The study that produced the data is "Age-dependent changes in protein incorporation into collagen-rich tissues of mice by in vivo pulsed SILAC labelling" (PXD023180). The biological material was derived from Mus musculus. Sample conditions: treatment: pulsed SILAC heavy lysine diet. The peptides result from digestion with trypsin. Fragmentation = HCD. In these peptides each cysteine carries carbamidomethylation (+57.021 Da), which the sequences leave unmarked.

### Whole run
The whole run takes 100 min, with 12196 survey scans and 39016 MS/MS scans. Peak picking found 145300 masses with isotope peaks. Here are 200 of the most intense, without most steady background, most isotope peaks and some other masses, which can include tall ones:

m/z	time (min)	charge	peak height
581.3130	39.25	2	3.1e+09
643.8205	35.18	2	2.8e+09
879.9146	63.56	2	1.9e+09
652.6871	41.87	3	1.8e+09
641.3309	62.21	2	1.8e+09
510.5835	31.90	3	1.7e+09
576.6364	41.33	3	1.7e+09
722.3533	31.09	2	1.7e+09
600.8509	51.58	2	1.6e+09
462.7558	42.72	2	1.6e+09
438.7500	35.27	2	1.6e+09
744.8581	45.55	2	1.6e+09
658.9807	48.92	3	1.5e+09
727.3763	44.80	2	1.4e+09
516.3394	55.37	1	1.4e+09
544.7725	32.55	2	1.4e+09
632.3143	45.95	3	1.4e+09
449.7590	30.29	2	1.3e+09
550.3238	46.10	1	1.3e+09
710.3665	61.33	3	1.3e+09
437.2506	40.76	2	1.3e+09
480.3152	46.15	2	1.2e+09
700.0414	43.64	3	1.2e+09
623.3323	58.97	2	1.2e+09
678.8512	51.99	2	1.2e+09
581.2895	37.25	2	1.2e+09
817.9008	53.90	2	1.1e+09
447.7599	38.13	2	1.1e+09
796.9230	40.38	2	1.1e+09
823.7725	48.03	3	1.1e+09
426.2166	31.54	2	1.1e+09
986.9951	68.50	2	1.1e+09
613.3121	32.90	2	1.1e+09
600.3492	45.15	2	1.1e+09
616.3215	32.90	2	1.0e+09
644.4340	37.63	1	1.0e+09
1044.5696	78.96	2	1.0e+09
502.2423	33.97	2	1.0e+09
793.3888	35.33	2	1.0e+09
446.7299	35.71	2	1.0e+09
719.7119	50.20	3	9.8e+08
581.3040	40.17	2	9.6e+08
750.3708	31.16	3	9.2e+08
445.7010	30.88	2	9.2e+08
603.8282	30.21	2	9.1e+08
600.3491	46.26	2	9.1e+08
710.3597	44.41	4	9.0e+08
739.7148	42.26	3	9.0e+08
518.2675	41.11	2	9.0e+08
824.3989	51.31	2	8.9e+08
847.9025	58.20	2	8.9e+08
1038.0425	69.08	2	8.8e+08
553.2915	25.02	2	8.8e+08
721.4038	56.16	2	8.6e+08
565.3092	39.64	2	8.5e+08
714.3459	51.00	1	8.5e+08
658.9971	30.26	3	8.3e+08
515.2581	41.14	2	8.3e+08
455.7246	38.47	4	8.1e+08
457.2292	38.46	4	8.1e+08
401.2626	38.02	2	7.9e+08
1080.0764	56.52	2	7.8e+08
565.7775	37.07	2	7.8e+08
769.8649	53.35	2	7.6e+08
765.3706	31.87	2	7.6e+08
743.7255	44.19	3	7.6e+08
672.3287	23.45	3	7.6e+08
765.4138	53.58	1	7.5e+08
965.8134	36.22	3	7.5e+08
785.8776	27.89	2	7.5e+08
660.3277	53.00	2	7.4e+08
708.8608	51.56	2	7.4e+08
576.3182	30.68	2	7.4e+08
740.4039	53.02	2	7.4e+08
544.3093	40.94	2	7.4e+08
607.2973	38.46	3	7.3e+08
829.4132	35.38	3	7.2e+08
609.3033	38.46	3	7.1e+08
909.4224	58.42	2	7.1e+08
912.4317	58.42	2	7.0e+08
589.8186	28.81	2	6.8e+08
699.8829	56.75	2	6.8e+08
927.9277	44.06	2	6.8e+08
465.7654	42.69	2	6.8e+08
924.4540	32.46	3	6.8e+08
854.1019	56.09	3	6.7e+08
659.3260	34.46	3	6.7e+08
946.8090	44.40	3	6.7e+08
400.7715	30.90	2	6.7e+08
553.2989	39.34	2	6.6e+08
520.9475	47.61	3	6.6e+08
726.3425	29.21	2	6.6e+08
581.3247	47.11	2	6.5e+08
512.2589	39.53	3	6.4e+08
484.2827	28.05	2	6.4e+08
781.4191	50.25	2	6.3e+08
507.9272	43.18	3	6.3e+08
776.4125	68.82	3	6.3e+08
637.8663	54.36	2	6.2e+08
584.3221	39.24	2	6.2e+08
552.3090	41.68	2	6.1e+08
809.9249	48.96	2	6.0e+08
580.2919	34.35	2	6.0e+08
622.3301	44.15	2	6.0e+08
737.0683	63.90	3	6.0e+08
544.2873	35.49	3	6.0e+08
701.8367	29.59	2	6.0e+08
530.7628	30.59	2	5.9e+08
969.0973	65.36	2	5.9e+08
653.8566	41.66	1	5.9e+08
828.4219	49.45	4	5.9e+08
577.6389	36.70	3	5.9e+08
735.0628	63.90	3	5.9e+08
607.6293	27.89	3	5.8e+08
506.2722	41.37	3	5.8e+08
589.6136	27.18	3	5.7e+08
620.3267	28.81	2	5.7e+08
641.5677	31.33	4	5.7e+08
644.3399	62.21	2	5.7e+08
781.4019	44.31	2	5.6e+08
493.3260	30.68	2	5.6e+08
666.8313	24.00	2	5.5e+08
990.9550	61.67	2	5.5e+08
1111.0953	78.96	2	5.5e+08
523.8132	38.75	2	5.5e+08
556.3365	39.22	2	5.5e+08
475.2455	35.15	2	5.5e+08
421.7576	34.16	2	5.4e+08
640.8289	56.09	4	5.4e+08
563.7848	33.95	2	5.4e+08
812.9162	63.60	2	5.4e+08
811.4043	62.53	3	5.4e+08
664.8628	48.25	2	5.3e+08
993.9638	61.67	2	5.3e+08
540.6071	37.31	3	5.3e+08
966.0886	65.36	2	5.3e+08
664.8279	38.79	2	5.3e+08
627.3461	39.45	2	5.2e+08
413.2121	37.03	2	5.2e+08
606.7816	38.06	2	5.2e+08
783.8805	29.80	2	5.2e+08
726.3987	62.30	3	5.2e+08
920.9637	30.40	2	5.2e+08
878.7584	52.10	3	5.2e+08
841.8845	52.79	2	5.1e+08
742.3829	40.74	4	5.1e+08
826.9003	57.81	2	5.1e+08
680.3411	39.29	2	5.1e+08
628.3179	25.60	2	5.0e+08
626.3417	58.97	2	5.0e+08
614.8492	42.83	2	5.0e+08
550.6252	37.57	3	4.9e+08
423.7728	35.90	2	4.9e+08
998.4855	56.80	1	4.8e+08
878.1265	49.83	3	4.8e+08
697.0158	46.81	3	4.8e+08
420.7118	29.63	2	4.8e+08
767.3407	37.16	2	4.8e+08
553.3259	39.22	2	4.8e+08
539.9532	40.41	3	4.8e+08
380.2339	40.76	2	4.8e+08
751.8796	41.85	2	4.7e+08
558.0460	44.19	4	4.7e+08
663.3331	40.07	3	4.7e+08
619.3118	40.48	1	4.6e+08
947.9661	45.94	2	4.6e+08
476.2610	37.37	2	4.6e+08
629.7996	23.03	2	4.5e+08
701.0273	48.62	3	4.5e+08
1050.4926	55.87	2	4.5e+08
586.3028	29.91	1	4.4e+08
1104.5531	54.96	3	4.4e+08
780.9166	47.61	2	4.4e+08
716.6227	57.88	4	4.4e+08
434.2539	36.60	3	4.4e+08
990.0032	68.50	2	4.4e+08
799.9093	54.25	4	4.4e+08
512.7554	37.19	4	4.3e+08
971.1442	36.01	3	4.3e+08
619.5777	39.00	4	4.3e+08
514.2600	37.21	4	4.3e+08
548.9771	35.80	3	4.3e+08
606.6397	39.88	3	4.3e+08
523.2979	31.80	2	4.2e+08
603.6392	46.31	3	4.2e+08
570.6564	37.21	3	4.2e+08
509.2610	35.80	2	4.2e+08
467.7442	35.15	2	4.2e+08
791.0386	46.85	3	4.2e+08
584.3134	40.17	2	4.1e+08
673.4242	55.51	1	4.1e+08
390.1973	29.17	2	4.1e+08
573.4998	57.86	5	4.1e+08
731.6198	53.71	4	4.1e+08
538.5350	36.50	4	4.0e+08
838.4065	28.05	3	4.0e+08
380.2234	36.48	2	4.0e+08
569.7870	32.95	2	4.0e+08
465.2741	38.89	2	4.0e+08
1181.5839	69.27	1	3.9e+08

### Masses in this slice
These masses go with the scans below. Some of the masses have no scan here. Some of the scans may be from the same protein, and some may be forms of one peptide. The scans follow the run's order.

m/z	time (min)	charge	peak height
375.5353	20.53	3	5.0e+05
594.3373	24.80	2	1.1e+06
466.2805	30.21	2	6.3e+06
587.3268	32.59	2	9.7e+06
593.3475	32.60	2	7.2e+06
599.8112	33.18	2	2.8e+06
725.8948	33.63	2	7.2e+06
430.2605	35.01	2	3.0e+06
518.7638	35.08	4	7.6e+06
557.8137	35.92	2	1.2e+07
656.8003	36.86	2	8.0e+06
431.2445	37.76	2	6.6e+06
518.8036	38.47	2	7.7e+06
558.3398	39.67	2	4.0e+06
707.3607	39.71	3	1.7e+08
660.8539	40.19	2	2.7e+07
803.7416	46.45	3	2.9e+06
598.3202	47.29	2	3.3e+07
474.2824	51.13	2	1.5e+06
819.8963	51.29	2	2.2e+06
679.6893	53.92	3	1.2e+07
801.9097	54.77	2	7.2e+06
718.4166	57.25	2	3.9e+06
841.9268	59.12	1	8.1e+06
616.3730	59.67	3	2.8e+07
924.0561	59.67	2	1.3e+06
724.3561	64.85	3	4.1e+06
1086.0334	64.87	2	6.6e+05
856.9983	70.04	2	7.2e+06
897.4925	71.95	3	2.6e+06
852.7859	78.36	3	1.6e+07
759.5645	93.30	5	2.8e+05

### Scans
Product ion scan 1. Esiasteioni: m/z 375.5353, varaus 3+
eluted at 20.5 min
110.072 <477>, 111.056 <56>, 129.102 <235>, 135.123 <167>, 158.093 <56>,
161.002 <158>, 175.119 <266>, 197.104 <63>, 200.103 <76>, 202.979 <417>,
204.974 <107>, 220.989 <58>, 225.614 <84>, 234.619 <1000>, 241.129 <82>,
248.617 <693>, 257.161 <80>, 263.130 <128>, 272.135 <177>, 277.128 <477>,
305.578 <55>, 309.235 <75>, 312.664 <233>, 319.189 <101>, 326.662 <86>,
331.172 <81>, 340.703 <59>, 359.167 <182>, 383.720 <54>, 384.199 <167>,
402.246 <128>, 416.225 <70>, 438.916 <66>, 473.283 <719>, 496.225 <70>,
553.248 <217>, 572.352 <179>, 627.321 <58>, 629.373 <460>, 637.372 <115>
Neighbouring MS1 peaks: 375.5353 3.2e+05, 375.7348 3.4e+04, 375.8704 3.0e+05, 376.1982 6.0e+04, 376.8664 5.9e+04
Matched peaks:
110.072  immonium H
158.093  y1-NH3+
175.119  y1+
200.103  AQ internal
248.617  b4++
257.161  y2-NH3+
272.135  b2+
277.128  b5++
326.662  b6++
331.172  a3+
359.167  b3+
383.720  y7++
402.246  y3+
473.283  y4+
496.225  b4+
553.248  b5+
572.352  y5+
629.373  y6+
Putative peptide: RDSHGVAQVR - high, 99%

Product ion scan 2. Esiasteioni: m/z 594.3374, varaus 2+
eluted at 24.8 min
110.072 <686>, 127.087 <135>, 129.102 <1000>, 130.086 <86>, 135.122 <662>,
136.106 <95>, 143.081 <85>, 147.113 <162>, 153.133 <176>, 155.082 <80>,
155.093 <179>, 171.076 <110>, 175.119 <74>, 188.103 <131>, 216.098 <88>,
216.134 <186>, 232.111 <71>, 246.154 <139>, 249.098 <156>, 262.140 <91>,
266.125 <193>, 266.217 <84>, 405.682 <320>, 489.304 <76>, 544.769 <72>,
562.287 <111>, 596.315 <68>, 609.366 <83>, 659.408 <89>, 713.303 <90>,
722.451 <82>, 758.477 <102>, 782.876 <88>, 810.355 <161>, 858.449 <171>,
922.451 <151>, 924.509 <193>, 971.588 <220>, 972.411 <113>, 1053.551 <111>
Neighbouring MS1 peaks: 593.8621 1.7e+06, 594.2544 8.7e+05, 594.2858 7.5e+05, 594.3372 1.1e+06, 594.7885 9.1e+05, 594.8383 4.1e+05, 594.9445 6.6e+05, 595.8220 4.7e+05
Matched peaks:
135.122  y1-H2O+
136.106  y1-NH3+
153.133  y1+
246.154  b2-H2O+
266.217  y2+
562.287  b5-NH3+
609.366  y6+
722.451  y7+
922.451  b9+
924.509  y9+
1053.551  y10+
Putative peptide: K[+6.0201]ESDLSGAQIK[+6.0201] - high, 99%

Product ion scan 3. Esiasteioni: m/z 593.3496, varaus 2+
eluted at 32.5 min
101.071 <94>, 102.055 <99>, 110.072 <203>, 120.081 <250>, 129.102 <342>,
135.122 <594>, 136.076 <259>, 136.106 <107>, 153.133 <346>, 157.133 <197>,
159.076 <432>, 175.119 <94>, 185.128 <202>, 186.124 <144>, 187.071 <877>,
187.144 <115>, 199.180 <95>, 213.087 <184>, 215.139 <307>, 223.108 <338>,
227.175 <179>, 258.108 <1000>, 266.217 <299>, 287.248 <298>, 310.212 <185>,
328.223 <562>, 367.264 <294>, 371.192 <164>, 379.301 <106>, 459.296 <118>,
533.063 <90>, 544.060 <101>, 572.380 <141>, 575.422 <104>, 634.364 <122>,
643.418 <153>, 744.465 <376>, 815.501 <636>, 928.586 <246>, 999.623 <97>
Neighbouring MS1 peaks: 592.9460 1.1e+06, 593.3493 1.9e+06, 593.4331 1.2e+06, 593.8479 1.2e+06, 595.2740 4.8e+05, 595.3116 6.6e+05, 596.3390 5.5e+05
Matched peaks:
135.122  y1-H2O+
136.106  y1-NH3+
153.133  y1+
157.133  AL-CO internal
159.076  a2+
185.128  AL internal
187.071  b2+
258.108  b3+
287.248  y2+
371.192  b4+
459.296  y4+
572.380  y5+
643.418  y6+
744.465  y7+
815.501  y8+
928.586  y9+
999.623  y10+
Putative peptide: DAALATALGDK[+6.0201]K[+6.0201] - high, 99%

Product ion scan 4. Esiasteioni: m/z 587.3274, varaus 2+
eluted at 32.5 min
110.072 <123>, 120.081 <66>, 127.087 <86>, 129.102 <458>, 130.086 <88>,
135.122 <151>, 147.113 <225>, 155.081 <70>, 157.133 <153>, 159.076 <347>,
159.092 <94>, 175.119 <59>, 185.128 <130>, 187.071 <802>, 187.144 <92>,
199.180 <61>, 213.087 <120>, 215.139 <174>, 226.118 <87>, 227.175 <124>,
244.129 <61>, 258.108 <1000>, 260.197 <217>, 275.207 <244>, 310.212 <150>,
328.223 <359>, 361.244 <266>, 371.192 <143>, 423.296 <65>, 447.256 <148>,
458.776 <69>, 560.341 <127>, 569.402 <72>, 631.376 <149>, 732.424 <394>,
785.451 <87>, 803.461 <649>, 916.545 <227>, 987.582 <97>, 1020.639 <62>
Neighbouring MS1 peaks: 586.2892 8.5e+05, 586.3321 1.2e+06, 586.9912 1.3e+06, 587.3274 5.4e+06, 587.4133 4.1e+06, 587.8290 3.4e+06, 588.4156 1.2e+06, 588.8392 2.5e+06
Compared with scan 3, the neutral mass is about 12.04 Da lighter. Recurring here: scan 3's b2+, b3+ and b4+. Moved by the same mass: that scan's y2+ to 275.207, y4+ to 447.256, y5+ to 560.341, y6+ to 631.376, y7+ to 732.424.
Matched peaks:
129.102  y1-H2O+
130.086  y1-NH3+
147.113  y1+
157.133  AL-CO internal
159.076  a2+
185.128  AL internal
187.071  b2+
244.129  DK internal
258.108  b3+
275.207  y2+
371.192  b4+
447.256  y4+
458.776  y9++
560.341  y5+
631.376  y6+
732.424  y7+
785.451  y8-H2O+
803.461  y8+
916.545  y9+
987.582  y10+
Putative peptide: DAALATALGDKK - high, 99%

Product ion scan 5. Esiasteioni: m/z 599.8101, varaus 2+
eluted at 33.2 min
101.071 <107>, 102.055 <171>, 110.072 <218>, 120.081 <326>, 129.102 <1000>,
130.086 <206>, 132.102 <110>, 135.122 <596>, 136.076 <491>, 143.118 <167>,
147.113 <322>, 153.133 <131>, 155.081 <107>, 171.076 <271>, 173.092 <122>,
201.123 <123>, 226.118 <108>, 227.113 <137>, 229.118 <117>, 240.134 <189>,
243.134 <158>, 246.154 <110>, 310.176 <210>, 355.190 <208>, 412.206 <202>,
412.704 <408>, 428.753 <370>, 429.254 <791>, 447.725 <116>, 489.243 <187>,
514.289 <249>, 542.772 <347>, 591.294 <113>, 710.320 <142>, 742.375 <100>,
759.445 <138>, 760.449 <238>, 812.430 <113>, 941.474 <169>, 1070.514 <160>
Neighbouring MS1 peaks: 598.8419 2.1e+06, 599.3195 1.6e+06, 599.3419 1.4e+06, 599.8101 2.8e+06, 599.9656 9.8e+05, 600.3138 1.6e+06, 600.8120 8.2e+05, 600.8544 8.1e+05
Matched peaks:
102.055  immonium E
120.081  immonium F
129.102  y1-H2O+
130.086  y1-NH3+
136.076  immonium Y
147.113  y1+
240.134  b2-H2O+
310.176  y2+
591.294  parent-NH3++
742.375  b7+
812.430  y7+
941.474  y8+
1070.514  y9+
Putative peptide: KEEGLNAFYK - high, 99%

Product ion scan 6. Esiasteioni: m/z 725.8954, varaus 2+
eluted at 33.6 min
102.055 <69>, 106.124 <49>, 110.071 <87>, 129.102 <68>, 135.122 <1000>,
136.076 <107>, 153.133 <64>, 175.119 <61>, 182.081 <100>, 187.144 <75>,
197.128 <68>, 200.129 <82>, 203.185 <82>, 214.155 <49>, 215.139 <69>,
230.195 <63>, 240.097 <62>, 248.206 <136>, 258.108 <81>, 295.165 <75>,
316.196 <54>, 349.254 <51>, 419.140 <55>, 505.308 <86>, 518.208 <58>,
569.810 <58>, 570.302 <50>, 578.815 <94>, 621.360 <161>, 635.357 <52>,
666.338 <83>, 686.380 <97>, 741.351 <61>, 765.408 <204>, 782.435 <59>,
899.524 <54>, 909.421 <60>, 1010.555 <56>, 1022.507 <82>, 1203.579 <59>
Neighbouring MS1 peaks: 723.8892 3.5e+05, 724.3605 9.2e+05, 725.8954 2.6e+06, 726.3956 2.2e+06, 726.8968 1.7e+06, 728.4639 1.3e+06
Matched peaks:
102.055  immonium E
135.122  y1-H2O+
136.076  immonium Y
153.133  y1+
187.144  a2+
197.128  b2-H2O+
215.139  b2+
316.196  y2+
419.140  TSDD internal
505.308  K[+6.0201]EQI internal
686.380  y5+
765.408  b7+
1022.507  b9+
Putative peptide: LTSDDVK[+6.0201]EQIYK[+6.0201] - medium, 75%

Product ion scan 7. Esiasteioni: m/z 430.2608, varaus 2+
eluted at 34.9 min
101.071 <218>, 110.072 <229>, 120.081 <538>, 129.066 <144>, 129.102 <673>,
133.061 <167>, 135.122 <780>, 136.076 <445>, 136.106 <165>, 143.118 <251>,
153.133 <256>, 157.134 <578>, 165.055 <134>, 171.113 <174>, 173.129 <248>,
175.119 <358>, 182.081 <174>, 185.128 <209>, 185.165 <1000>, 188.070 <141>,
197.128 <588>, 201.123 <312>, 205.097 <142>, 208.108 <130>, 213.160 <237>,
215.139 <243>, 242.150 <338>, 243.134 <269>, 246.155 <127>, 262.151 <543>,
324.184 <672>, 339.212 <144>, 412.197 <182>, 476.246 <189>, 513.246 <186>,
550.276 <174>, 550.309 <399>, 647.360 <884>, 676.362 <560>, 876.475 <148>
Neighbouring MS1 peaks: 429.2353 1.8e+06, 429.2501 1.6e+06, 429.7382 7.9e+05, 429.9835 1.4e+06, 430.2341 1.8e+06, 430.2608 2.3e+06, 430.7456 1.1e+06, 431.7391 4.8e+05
Matched peaks:
135.122  y1-H2O+
136.106  y1-NH3+
153.133  y1+
185.165  a2+
213.160  b2+
324.184  y5++
339.212  y2+
550.309  y4+
647.360  y5+
Putative peptide: VLPPNWK[+6.0201] - high, 98%

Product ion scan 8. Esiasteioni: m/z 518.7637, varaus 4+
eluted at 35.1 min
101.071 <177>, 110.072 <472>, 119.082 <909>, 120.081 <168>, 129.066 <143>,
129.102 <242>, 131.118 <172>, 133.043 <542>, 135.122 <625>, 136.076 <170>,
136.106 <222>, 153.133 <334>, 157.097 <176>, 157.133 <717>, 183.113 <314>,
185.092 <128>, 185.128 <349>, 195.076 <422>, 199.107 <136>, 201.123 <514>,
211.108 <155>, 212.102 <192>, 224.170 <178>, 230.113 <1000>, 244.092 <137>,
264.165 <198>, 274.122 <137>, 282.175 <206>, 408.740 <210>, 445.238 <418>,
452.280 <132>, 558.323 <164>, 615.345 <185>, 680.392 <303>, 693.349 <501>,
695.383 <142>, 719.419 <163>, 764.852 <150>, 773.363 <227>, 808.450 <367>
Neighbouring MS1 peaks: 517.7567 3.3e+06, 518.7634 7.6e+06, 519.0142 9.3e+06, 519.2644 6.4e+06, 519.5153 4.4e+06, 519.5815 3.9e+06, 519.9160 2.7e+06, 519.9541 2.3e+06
Matched peaks:
101.071  immonium Q
110.072  immonium H
133.043  immonium C(cam)
135.122  y1-H2O+
136.076  immonium Y
136.106  y1-NH3+
153.133  y1+
212.102  b2-H2O+
230.113  b2+
264.165  y2-H2O+
282.175  y2+
445.238  y3+
558.323  y4+
693.349  y11++
695.383  y5+
764.852  y12-NH3++
773.363  y12++
Putative peptide: TQIAICPNNHEVHIYEK[+6.0201] - high, 99%

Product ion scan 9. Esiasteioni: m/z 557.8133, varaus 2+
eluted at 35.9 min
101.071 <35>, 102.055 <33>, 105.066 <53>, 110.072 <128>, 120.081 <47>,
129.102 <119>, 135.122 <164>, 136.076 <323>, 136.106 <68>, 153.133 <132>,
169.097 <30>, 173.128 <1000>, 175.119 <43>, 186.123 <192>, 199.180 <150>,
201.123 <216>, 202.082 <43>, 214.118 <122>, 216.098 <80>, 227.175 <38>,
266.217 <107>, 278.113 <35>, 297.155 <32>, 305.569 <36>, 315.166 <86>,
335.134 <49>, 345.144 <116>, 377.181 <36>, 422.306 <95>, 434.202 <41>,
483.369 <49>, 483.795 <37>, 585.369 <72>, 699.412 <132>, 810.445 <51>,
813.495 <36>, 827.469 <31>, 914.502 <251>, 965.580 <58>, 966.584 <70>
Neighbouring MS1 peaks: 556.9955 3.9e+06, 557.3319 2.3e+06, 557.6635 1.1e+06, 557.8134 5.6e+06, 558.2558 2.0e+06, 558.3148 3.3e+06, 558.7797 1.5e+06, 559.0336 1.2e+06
Matched peaks:
101.071  immonium Q
135.122  y1-H2O+
136.076  immonium Y
136.106  y1-NH3+
153.133  y1+
173.128  a2+
201.123  b2+
216.098  SQ internal
266.217  y2+
278.113  NY internal
335.134  NYG internal
422.306  y4+
434.202  NYGV internal
585.369  y5+
699.412  y6+
810.445  y7-NH3+
827.469  y7+
914.502  y8+
Putative peptide: SLSQNYGVLK[+6.0201] - high, 99%

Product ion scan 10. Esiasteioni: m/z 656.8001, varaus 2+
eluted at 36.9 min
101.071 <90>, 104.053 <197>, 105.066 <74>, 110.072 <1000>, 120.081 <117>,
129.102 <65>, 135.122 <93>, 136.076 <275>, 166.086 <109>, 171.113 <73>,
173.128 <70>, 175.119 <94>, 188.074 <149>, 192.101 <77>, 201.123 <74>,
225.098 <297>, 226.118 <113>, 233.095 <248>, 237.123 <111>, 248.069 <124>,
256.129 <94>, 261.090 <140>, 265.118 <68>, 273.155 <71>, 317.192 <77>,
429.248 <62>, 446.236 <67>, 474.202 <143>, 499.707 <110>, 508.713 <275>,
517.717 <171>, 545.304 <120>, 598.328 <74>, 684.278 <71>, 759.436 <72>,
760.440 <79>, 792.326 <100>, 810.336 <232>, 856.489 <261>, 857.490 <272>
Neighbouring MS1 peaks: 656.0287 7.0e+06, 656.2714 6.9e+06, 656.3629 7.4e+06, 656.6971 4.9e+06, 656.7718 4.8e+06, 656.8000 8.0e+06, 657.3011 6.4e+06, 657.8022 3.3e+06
Matched peaks:
110.072  immonium H
120.081  immonium F
166.086  y1+
171.113  LG internal
173.128  SL-CO internal
201.123  SL internal
225.098  b2+
474.202  b9++
508.713  b10-H2O++
517.717  b10++
792.326  b8-H2O+
810.336  b8+
Putative peptide: HSLGDNDAHSIF - medium, 80%

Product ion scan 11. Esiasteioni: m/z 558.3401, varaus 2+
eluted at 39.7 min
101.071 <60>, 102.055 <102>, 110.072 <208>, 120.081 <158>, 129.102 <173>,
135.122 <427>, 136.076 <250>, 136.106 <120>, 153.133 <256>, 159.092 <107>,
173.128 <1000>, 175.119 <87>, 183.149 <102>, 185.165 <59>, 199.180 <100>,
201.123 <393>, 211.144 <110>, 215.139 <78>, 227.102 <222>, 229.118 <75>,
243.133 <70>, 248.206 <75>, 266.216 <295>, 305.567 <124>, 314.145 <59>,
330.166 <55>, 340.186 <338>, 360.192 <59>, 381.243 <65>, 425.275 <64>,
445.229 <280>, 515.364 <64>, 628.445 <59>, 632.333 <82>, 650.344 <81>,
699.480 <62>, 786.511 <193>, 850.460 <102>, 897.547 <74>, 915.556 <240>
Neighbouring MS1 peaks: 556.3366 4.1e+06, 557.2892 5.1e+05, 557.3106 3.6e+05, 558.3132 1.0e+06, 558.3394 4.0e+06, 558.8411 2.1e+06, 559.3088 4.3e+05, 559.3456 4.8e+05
Matched peaks:
102.055  immonium E
135.122  y1-H2O+
136.106  y1-NH3+
153.133  y1+
173.128  a2+
201.123  b2+
215.139  LE-CO internal
229.118  DL internal
243.133  LE internal
248.206  y2-H2O+
266.216  y2+
330.166  b3+
381.243  y3+
515.364  y4+
628.445  y5+
699.480  y6+
786.511  y7+
850.460  b8+
897.547  y8-H2O+
915.556  y8+
Putative peptide: SLESALK[+6.0201]DLK[+6.0201] - high, 99%

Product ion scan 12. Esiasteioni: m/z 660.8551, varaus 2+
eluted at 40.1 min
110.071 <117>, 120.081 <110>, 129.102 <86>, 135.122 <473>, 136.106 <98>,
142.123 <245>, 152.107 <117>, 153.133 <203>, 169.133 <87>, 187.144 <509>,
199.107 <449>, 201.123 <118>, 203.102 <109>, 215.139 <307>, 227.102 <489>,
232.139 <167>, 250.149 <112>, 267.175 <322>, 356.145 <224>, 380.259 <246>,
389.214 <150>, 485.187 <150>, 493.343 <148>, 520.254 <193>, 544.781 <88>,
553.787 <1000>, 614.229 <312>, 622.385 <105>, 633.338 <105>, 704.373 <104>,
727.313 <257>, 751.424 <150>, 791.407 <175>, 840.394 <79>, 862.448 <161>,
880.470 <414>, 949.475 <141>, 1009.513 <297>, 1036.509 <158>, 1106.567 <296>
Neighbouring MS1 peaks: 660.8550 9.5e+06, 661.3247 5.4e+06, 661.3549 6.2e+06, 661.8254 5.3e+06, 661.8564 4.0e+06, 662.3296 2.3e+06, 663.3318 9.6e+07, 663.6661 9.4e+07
Matched peaks:
135.122  y1-H2O+
136.106  y1-NH3+
153.133  y1+
187.144  a2+
199.107  TP internal
215.139  b2+
227.102  PE internal
250.149  y2-NH3+
267.175  y2+
356.145  PEE internal
380.259  y3+
485.187  PEEE internal
493.343  y4+
544.781  y9-H2O++
553.787  y9++
614.229  PEEEE internal
622.385  y5+
727.313  PEEEEI internal
751.424  y6+
880.470  y7+
1009.513  y8+
1036.509  b9-H2O+
1106.567  y9+
Putative peptide: LTPEEEEILNK[+6.0201] - high, 99%

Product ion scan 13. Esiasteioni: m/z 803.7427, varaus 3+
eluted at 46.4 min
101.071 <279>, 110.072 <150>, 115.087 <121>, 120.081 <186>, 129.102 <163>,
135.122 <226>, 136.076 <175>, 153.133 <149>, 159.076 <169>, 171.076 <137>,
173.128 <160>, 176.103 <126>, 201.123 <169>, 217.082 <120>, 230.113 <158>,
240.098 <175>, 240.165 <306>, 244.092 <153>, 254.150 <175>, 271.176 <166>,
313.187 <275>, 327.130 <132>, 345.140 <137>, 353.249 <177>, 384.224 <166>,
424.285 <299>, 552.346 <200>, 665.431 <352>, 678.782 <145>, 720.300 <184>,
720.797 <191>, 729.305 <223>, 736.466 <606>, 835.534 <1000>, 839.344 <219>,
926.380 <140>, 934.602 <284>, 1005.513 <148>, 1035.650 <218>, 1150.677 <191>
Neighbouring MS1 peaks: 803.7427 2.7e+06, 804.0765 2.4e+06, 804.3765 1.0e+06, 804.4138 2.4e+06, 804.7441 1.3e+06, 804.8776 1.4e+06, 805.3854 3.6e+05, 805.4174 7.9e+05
Matched peaks:
101.071  a1+
110.072  immonium H
120.081  immonium F
135.122  y1-H2O+
153.133  y1+
173.128  TV-CO internal
201.123  TV internal
217.082  DT internal
230.113  TQ internal
240.098  b2-NH3+
240.165  y2+
244.092  QD internal
313.187  ALQ internal
327.130  TQD-H2O internal
345.140  TQD internal
353.249  y3+
384.224  ALQA internal
424.285  y4+
552.346  y5+
665.431  y6+
678.782  b13-H2O++
729.305  b14-H2O++
736.466  y7+
835.534  y8+
839.344  b8-NH3+
926.380  b9-NH3+
934.602  y9+
1035.650  y10+
1150.677  y11+
Putative peptide: QQNSHGGFSSTQDTVVALQALSK[+6.0201] - high, 99%

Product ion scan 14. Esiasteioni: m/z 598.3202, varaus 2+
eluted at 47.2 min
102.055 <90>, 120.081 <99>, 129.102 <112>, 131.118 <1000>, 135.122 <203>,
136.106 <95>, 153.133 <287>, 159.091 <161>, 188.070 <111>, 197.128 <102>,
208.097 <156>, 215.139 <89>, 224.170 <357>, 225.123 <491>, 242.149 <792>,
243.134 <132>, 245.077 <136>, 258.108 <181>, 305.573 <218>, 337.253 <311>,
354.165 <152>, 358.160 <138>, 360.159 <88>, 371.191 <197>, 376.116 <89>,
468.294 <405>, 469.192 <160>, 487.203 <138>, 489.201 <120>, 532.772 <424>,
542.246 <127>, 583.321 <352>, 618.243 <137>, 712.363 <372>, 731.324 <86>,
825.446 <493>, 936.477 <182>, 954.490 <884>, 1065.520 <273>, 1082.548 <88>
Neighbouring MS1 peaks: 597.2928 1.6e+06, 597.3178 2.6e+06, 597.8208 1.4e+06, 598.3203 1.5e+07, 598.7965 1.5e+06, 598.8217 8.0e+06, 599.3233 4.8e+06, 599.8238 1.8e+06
Matched peaks:
102.055  immonium E
135.122  y1-H2O+
136.106  y1-NH3+
153.133  y1+
215.139  EL-CO internal
224.170  y2+
225.123  b2-NH3+
242.149  b2+
243.134  EL internal
245.077  ED internal
258.108  QE internal
337.253  y3+
354.165  b3-NH3+
358.160  LED internal
360.159  DML internal
371.191  b3+
376.116  EDM internal
468.294  y4+
487.203  ELED internal
489.201  LEDM internal
532.772  y9-H2O++
583.321  y5+
712.363  y6+
825.446  y7+
936.477  y8-H2O+
954.490  y8+
1065.520  y9-NH3+
1082.548  y9+
Putative peptide: IQELEDMLAK[+6.0201] - high, 99%

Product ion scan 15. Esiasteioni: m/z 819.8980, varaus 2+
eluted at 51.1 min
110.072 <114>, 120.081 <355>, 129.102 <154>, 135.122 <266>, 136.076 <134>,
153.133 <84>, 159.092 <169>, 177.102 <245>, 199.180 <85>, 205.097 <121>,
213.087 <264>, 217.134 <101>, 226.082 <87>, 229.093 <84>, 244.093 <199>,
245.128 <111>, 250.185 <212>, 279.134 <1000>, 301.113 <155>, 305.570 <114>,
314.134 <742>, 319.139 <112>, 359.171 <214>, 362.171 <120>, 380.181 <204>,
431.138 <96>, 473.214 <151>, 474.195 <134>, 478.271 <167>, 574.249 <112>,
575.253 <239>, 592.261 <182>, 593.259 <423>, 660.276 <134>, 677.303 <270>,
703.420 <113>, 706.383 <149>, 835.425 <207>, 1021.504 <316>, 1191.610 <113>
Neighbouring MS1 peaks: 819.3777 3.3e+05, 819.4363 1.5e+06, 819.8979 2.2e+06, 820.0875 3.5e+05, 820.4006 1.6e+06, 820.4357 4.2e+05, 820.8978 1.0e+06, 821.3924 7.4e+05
Matched peaks:
120.081  immonium F
135.122  y1-H2O+
153.133  y1+
159.092  immonium W
177.102  a2+
205.097  b2+
250.185  y2+
301.113  NEG internal
319.139  b3+
478.271  y4+
706.383  y6+
835.425  y7+
1021.504  y8+
1191.610  y10+
Putative peptide: GFNEGLWEIDNNPK[+6.0201] - high, 99%

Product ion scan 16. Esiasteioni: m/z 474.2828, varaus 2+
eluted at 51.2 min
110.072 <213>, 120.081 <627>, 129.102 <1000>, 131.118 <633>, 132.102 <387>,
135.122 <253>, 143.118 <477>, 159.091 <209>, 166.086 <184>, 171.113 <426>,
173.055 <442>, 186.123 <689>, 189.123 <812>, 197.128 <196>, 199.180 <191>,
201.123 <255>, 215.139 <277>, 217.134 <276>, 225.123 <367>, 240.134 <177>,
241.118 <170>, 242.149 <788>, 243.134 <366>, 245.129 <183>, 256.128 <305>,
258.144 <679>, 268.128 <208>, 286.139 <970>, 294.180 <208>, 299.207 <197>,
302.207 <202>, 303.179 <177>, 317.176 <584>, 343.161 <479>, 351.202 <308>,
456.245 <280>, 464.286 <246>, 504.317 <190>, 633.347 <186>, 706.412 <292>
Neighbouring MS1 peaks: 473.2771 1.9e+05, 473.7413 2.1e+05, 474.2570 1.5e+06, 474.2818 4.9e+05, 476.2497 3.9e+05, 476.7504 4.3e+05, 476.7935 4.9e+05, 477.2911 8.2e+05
Matched peaks:
120.081  immonium F
166.086  y1+
225.123  b2-NH3+
242.149  b2+
294.180  y2+
351.202  y3+
464.286  y4+
706.412  y6+
Putative peptide: LQIELGKF - high, 99%

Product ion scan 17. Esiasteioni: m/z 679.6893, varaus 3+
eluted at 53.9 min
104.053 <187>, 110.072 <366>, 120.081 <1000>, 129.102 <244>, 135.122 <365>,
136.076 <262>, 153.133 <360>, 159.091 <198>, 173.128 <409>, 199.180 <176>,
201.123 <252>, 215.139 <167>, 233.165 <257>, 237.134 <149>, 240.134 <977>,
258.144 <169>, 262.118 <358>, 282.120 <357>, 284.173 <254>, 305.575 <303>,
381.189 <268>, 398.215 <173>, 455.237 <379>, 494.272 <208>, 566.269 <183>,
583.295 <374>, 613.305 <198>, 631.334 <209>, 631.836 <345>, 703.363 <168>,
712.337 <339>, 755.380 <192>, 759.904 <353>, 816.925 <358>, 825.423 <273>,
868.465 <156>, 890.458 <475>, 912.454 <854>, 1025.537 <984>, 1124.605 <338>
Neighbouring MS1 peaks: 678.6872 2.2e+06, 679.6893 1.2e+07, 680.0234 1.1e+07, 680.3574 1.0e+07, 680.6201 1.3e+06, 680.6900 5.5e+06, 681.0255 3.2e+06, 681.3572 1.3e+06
Matched peaks:
104.053  immonium M
110.072  immonium H
120.081  immonium F
135.122  y1-H2O+
153.133  y1+
173.128  SI-CO internal
201.123  SI internal
237.134  HV internal
240.134  b3-H2O+
258.144  b3+
262.118  FN internal
282.120  GSH internal
284.173  y2+
381.189  y3-NH3+
398.215  y3+
455.237  y4+
566.269  y5-NH3+
583.295  y5+
631.334  y11++
703.363  y13++
712.337  y6+
759.904  y14++
816.925  y15++
825.423  y7+
890.458  y16++
912.454  y8+
1025.537  y9+
1124.605  y10+
Putative peptide: GSIFNLGSHVLSLEQGNMK[+6.0201] - high, 99%

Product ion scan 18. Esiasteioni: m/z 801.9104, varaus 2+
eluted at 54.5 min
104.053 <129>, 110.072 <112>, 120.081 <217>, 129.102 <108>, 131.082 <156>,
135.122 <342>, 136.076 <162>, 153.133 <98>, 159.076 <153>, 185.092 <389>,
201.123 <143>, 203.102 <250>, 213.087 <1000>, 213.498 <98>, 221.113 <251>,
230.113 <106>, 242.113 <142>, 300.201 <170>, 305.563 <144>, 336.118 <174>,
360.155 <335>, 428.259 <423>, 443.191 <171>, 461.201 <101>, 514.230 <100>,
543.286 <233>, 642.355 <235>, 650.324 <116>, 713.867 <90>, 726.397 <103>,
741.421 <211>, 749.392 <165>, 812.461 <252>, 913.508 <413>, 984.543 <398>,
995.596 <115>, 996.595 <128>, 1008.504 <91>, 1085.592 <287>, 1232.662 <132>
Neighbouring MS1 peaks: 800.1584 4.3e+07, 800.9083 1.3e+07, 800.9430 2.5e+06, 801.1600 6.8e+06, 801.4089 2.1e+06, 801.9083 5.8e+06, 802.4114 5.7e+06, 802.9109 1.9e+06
Matched peaks:
120.081  immonium F
131.082  a2+
135.122  y1-H2O+
153.133  y1+
159.076  b2+
185.092  PD-CO internal
213.087  PD internal
300.201  y2+
360.155  PDF internal
428.259  y4+
461.201  PDFT internal
543.286  y5+
642.355  y6+
713.867  y14-H2O++
741.421  y7+
749.392  y15-H2O++
812.461  y8+
913.508  y9+
984.543  y10+
1085.592  y11+
1232.662  y12+
Putative peptide: SAPDFTATAVVDGAFK[+6.0201] - high, 99%

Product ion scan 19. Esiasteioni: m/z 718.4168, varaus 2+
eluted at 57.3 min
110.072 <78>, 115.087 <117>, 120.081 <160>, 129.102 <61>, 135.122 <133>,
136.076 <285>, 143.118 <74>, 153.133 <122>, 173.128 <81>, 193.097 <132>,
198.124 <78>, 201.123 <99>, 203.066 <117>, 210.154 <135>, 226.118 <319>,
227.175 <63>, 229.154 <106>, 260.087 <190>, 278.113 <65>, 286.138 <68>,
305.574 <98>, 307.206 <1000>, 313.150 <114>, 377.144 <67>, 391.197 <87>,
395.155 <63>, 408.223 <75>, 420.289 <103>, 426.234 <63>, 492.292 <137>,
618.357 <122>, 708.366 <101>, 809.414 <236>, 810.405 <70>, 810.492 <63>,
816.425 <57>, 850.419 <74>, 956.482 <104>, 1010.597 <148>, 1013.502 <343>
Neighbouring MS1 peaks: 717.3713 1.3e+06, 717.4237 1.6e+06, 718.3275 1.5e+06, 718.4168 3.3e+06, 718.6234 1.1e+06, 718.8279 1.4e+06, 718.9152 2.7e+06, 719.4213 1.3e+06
Matched peaks:
135.122  y1-H2O+
136.076  immonium Y
153.133  y1+
173.128  a2+
198.124  PQ-CO internal
201.123  b2+
210.154  y2+
226.118  PQ internal
227.175  LL internal
278.113  YN internal
307.206  y3+
313.150  SPQ internal
391.197  IYN internal
408.223  b4-H2O+
420.289  y4+
426.234  b4+
618.357  y11++
1010.597  y9+
Putative peptide: LSPQSIYNLLPGK[+6.0201] - high, 99%

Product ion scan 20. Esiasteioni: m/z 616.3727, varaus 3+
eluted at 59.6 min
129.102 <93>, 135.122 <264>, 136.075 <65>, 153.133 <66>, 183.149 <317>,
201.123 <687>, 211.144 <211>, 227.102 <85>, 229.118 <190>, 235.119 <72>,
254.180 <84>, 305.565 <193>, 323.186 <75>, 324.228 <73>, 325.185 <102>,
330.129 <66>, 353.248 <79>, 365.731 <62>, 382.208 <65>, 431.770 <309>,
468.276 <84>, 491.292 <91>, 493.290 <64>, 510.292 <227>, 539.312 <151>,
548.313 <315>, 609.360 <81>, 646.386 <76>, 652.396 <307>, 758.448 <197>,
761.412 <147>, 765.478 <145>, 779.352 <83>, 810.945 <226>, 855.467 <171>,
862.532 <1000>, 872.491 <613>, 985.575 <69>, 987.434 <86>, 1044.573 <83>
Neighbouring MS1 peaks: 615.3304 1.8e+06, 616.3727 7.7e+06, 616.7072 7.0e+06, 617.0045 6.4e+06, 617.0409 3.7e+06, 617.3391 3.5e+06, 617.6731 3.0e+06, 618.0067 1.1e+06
Matched peaks:
135.122  y1-H2O+
153.133  y1+
183.149  PL-CO internal
201.123  VT internal
211.144  PL internal
254.180  y2+
323.186  b7++
324.228  IPL internal
325.185  PLN internal
353.248  y3+
382.208  GPLN internal
431.770  y8++
468.276  y4+
491.292  b5+
493.290  b10++
510.292  PLLAD internal
539.312  y5+
548.313  b6+
609.360  PLLADV internal
646.386  b13-NH3++
652.396  y6+
758.448  b8+
765.478  y7+
855.467  b9-NH3+
862.532  y8+
872.491  b9+
985.575  b10+
Putative peptide: K[+6.0201]EGGLGPLNIPLLADVTK[+6.0201] - high, 99%

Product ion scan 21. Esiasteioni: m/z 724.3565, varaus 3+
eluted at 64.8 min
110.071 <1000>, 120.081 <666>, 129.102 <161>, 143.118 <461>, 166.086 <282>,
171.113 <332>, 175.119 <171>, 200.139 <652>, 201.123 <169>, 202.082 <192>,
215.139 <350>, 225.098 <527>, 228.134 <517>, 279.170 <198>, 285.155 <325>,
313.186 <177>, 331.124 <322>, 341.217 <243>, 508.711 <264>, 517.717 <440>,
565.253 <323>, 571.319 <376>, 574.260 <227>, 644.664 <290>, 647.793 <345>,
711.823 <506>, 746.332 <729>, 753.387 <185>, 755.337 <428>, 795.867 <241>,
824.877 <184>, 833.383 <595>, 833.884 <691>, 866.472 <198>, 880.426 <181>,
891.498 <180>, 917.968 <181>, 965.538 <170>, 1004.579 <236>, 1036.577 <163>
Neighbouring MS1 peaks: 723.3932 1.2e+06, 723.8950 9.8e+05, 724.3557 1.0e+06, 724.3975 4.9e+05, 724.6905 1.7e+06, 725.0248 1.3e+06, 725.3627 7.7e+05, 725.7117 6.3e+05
Matched peaks:
110.071  immonium H
120.081  immonium F
143.118  LG-CO internal
166.086  y1+
171.113  LG internal
200.139  IN-CO internal
201.123  SL internal
225.098  b2+
228.134  IN internal
279.170  y2+
285.155  GIN internal
341.217  INI internal
508.711  b10-H2O++
517.717  b10++
565.253  b11-H2O++
574.260  b11++
647.793  b12++
711.823  b13++
746.332  b14-H2O++
755.337  b14++
795.867  b15-H2O++
824.877  b16-NH3++
833.383  b16++
833.884  b16++ isotope
Putative peptide: HSLGDNDAHSIFQSVGINIF - fairly high, 90%

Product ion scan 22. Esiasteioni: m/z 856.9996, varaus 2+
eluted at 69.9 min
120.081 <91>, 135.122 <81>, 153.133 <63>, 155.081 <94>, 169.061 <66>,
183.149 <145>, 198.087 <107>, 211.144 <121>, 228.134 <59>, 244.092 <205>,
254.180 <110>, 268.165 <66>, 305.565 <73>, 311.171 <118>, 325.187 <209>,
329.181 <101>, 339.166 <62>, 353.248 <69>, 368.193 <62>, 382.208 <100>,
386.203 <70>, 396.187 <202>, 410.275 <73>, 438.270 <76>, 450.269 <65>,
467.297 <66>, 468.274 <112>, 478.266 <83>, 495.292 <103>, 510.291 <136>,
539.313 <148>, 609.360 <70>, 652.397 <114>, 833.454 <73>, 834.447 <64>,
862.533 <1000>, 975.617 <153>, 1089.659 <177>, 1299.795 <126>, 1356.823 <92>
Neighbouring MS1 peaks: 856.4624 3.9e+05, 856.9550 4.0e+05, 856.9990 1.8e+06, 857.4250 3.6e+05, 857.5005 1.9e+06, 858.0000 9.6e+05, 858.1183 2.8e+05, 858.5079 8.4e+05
Against scan 20, the neutral mass is about 134.11 Da lighter. Recurring here: that scan's y1+, y2+, y3+, y4+, y5+, y6+ and y8+.
Matched peaks:
135.122  y1-H2O+
153.133  y1+
155.081  GP internal
169.061  b2-H2O+
183.149  PL-CO internal
211.144  PL internal
228.134  LN internal
244.092  b3+
254.180  y2+
268.165  LGP internal
325.187  PLN internal
339.166  b4-H2O+
353.248  y3+
382.208  GPLN internal
396.187  b5-H2O+
438.270  PLNI internal
450.269  y4-H2O+
468.274  y4+
510.291  PLLAD internal
539.313  y5+
609.360  PLLADV internal
652.397  y6+
833.454  b9-H2O+
862.533  y8+
975.617  y9+
1089.659  y10+
1299.795  y12+
1356.823  y13+
Putative peptide: EGGLGPLNIPLLADVTK[+6.0201] - high, 99%

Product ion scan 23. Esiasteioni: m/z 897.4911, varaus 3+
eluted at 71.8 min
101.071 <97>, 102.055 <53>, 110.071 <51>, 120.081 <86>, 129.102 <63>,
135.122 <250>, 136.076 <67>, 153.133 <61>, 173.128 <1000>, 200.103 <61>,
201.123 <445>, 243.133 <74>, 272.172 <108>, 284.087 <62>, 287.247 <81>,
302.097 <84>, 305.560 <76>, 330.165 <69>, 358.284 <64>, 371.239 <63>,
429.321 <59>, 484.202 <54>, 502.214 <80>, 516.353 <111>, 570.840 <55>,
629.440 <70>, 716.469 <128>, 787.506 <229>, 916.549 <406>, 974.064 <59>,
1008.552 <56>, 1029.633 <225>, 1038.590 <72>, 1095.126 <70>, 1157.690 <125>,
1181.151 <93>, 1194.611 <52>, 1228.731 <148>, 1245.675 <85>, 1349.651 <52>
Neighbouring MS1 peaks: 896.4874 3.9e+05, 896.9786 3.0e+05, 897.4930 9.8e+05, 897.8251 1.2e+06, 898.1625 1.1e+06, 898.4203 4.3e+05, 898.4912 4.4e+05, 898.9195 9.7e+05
Matched peaks:
101.071  immonium Q
102.055  immonium E
135.122  y1-H2O+
153.133  y1+
173.128  a2+
200.103  AQ internal
201.123  b2+
243.133  LE internal
284.087  EGD-H2O internal
287.247  y2+
302.097  EGD internal
330.165  b3+
358.284  y3+
429.321  y4+
484.202  b5-H2O+
502.214  b5+
516.353  y5+
570.840  y11-NH3++
629.440  y6+
716.469  y7+
787.506  y8+
916.549  y9+
974.064  y18++
1029.633  y10+
1038.590  y19++
1095.126  y20++
1157.690  y11+
1181.151  y22++
1228.731  y12+
1245.675  y23++
1349.651  b12+
Putative peptide: SLEGDLEDLK[+6.0201]DQIAQLEASLSAAK[+6.0201]K[+6.0201] - high, 99%

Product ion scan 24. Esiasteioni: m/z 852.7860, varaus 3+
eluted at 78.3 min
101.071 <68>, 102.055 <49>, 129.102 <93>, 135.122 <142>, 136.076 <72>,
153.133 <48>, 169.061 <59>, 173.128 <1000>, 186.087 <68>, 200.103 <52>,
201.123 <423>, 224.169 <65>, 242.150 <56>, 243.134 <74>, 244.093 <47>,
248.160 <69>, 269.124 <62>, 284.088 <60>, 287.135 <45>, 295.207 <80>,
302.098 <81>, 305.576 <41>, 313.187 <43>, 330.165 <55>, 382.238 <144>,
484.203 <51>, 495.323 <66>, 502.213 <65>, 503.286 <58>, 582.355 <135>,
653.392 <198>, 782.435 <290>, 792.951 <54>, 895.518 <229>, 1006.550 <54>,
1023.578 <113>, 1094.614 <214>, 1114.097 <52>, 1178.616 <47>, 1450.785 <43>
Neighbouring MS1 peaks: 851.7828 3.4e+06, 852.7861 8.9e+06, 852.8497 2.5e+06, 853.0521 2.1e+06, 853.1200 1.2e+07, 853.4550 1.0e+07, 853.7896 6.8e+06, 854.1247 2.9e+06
Against scan 23, the neutral mass is about 134.12 Da lighter. The peaks in common include that scan's b2+, b3+, b5+ and y1+. Moved by the same mass: that scan's y3+ to 224.169 (y2+ here), y4+ to 295.207 (y3+ here), y5+ to 382.238 (y4+ here), y6+ to 495.323 (y5+ here), y7+ to 582.355 (y6+ here).
Matched peaks:
101.071  immonium Q
102.055  immonium E
135.122  y1-H2O+
153.133  y1+
173.128  a2+
200.103  AQ internal
201.123  b2+
224.169  y2+
242.150  QI internal
243.134  LE internal
244.093  DQ internal
284.088  EGD-H2O internal
295.207  y3+
302.098  EGD internal
313.187  QIA internal
330.165  b3+
382.238  y4+
484.203  b5-H2O+
495.323  y5+
502.213  b5+
503.286  y10-H2O++
582.355  y6+
653.392  y7+
782.435  y8+
792.951  y15++
895.518  y9+
1006.550  y10-NH3+
1023.578  y10+
1094.614  y11+
1114.097  y21++
1178.616  y22++
1450.785  y14+
Putative peptide: SLEGDLEDLK[+6.0201]DQIAQLEASLSAAK[+6.0201] - high, 99%

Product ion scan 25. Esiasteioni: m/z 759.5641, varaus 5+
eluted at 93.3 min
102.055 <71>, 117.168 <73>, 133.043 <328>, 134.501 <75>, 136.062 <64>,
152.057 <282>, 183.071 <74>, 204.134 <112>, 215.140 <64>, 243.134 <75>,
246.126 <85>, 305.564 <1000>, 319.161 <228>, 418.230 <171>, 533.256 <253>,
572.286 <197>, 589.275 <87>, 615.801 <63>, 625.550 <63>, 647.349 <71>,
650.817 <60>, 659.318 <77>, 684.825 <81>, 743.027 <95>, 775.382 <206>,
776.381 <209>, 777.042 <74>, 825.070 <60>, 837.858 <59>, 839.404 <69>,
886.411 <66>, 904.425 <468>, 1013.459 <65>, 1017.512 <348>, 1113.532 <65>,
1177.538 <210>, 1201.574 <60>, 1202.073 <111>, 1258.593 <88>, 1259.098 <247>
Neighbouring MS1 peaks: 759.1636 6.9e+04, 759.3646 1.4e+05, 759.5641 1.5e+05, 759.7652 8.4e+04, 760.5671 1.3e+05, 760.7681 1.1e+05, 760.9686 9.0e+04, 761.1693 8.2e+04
Matched peaks:
102.055  immonium E
133.043  immonium C(cam)
204.134  y2+
215.140  IE-CO internal
243.134  IE internal
319.161  y3+
418.230  y4+
533.256  y5+
572.286  b10++
589.275  y10++
615.801  b11++
659.318  b12++
775.382  y7+
776.381  y7+ isotope
839.404  b25+++
886.411  y8-H2O+
904.425  y8+
1017.512  y9+
1113.532  b22-H2O++
1177.538  y10+
1201.574  b24++
1202.073  b24++ isotope
1258.593  b25++
1259.098  b25++ isotope
Putative peptide: KRVDVEESEASSSVSISHSASATGNVCIEEIDVDGK isolated at M+2 - fairly high, 85%

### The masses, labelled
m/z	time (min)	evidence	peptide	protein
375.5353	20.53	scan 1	RDSHGVAQVR	Rps13
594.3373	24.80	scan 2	K[+6.0201]ESDLSGAQIK[+6.0201]	Lmnb1
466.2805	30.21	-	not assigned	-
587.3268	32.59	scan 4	DAALATALGDKK	Lmnb1
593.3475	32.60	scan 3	DAALATALGDK[+6.0201]K[+6.0201]	Lmnb1
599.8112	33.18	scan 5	KEEGLNAFYK	Slc25a3
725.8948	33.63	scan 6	LTSDDVK[+6.0201]EQIYK[+6.0201] (uncertain)	Rps13, if the peptide is right
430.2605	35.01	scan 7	VLPPNWK[+6.0201]	Rps13 (or a close relative)
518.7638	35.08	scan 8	TQIAICPNNHEVHIYEK[+6.0201]	Arpc1b
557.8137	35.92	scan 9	SLSQNYGVLK[+6.0201]	Prdx2
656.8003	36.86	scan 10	HSLGDNDAHSIF (uncertain)	Pzp, if the peptide is right
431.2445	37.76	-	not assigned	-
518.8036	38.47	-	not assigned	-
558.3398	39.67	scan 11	SLESALK[+6.0201]DLK[+6.0201]	Arpc1b
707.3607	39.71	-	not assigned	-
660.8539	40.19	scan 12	LTPEEEEILNK[+6.0201]	Rps8
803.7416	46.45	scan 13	QQNSHGGFSSTQDTVVALQALSK[+6.0201]	Pzp
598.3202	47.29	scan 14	IQELEDMLAK[+6.0201]	Lmnb1
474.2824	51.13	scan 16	LQIELGKF	Lmnb1
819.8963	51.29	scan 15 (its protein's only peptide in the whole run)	GFNEGLWEIDNNPK[+6.0201]	Psip1 (rests on one peptide)
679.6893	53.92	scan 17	GSIFNLGSHVLSLEQGNMK[+6.0201]	Pzp
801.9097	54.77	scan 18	SAPDFTATAVVDGAFK[+6.0201]	Prdx2
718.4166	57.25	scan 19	LSPQSIYNLLPGK[+6.0201]	Pzp
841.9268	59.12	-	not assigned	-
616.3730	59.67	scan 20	K[+6.0201]EGGLGPLNIPLLADVTK[+6.0201]	Prdx2
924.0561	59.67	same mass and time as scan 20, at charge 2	K[+6.0201]EGGLGPLNIPLLADVTK[+6.0201]	Prdx2
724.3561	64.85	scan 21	HSLGDNDAHSIFQSVGINIF	Pzp
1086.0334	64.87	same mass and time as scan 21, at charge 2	HSLGDNDAHSIFQSVGINIF	Pzp
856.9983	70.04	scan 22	EGGLGPLNIPLLADVTK[+6.0201]	Prdx2
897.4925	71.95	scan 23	SLEGDLEDLK[+6.0201]DQIAQLEASLSAAK[+6.0201]K[+6.0201]	Lmnb1
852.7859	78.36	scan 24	SLEGDLEDLK[+6.0201]DQIAQLEASLSAAK[+6.0201]	Lmnb1
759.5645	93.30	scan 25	KRVDVEESEASSSVSISHSASATGNVCIEEIDVDGK isolated at M+2	Lmnb1

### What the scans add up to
- Scans 1 and 7: 2 peptides of Small ribosomal subunit protein uS15 (Rps13, P62301). These scans cover residues 55-64 and 134-140 of its 151 residues. 1 of the peptides could also come from a close relative. Scan 6 may belong here too.
- Scans 2, 3, 4, 14, 16, 23, 24 and 25: 7 peptides of Lamin-B1 (Lmnb1, P14733). These scans cover residues 104-111, 125-135, 147-183, 322-331 and 418-453 of its 588 residues.
- Scans 8 and 11: 2 peptides of Actin-related protein 2/3 complex subunit 1B (Arpc1b, Q9WV32). These scans cover residues 21-37 and 361-370 of its 372 residues.
- Scans 9, 18, 20 and 22: 4 peptides of Peroxiredoxin-2 (Prdx2, Q61171). These scans cover residues 11-26 and 92-119 of its 198 residues.
- Scans 13, 17, 19 and 21: 4 peptides of Pregnancy zone protein (Pzp, Q61838). These scans cover residues 502-520, 612-624, 659-678 and 1259-1281 of its 1495 residues. Scan 10 may belong here too.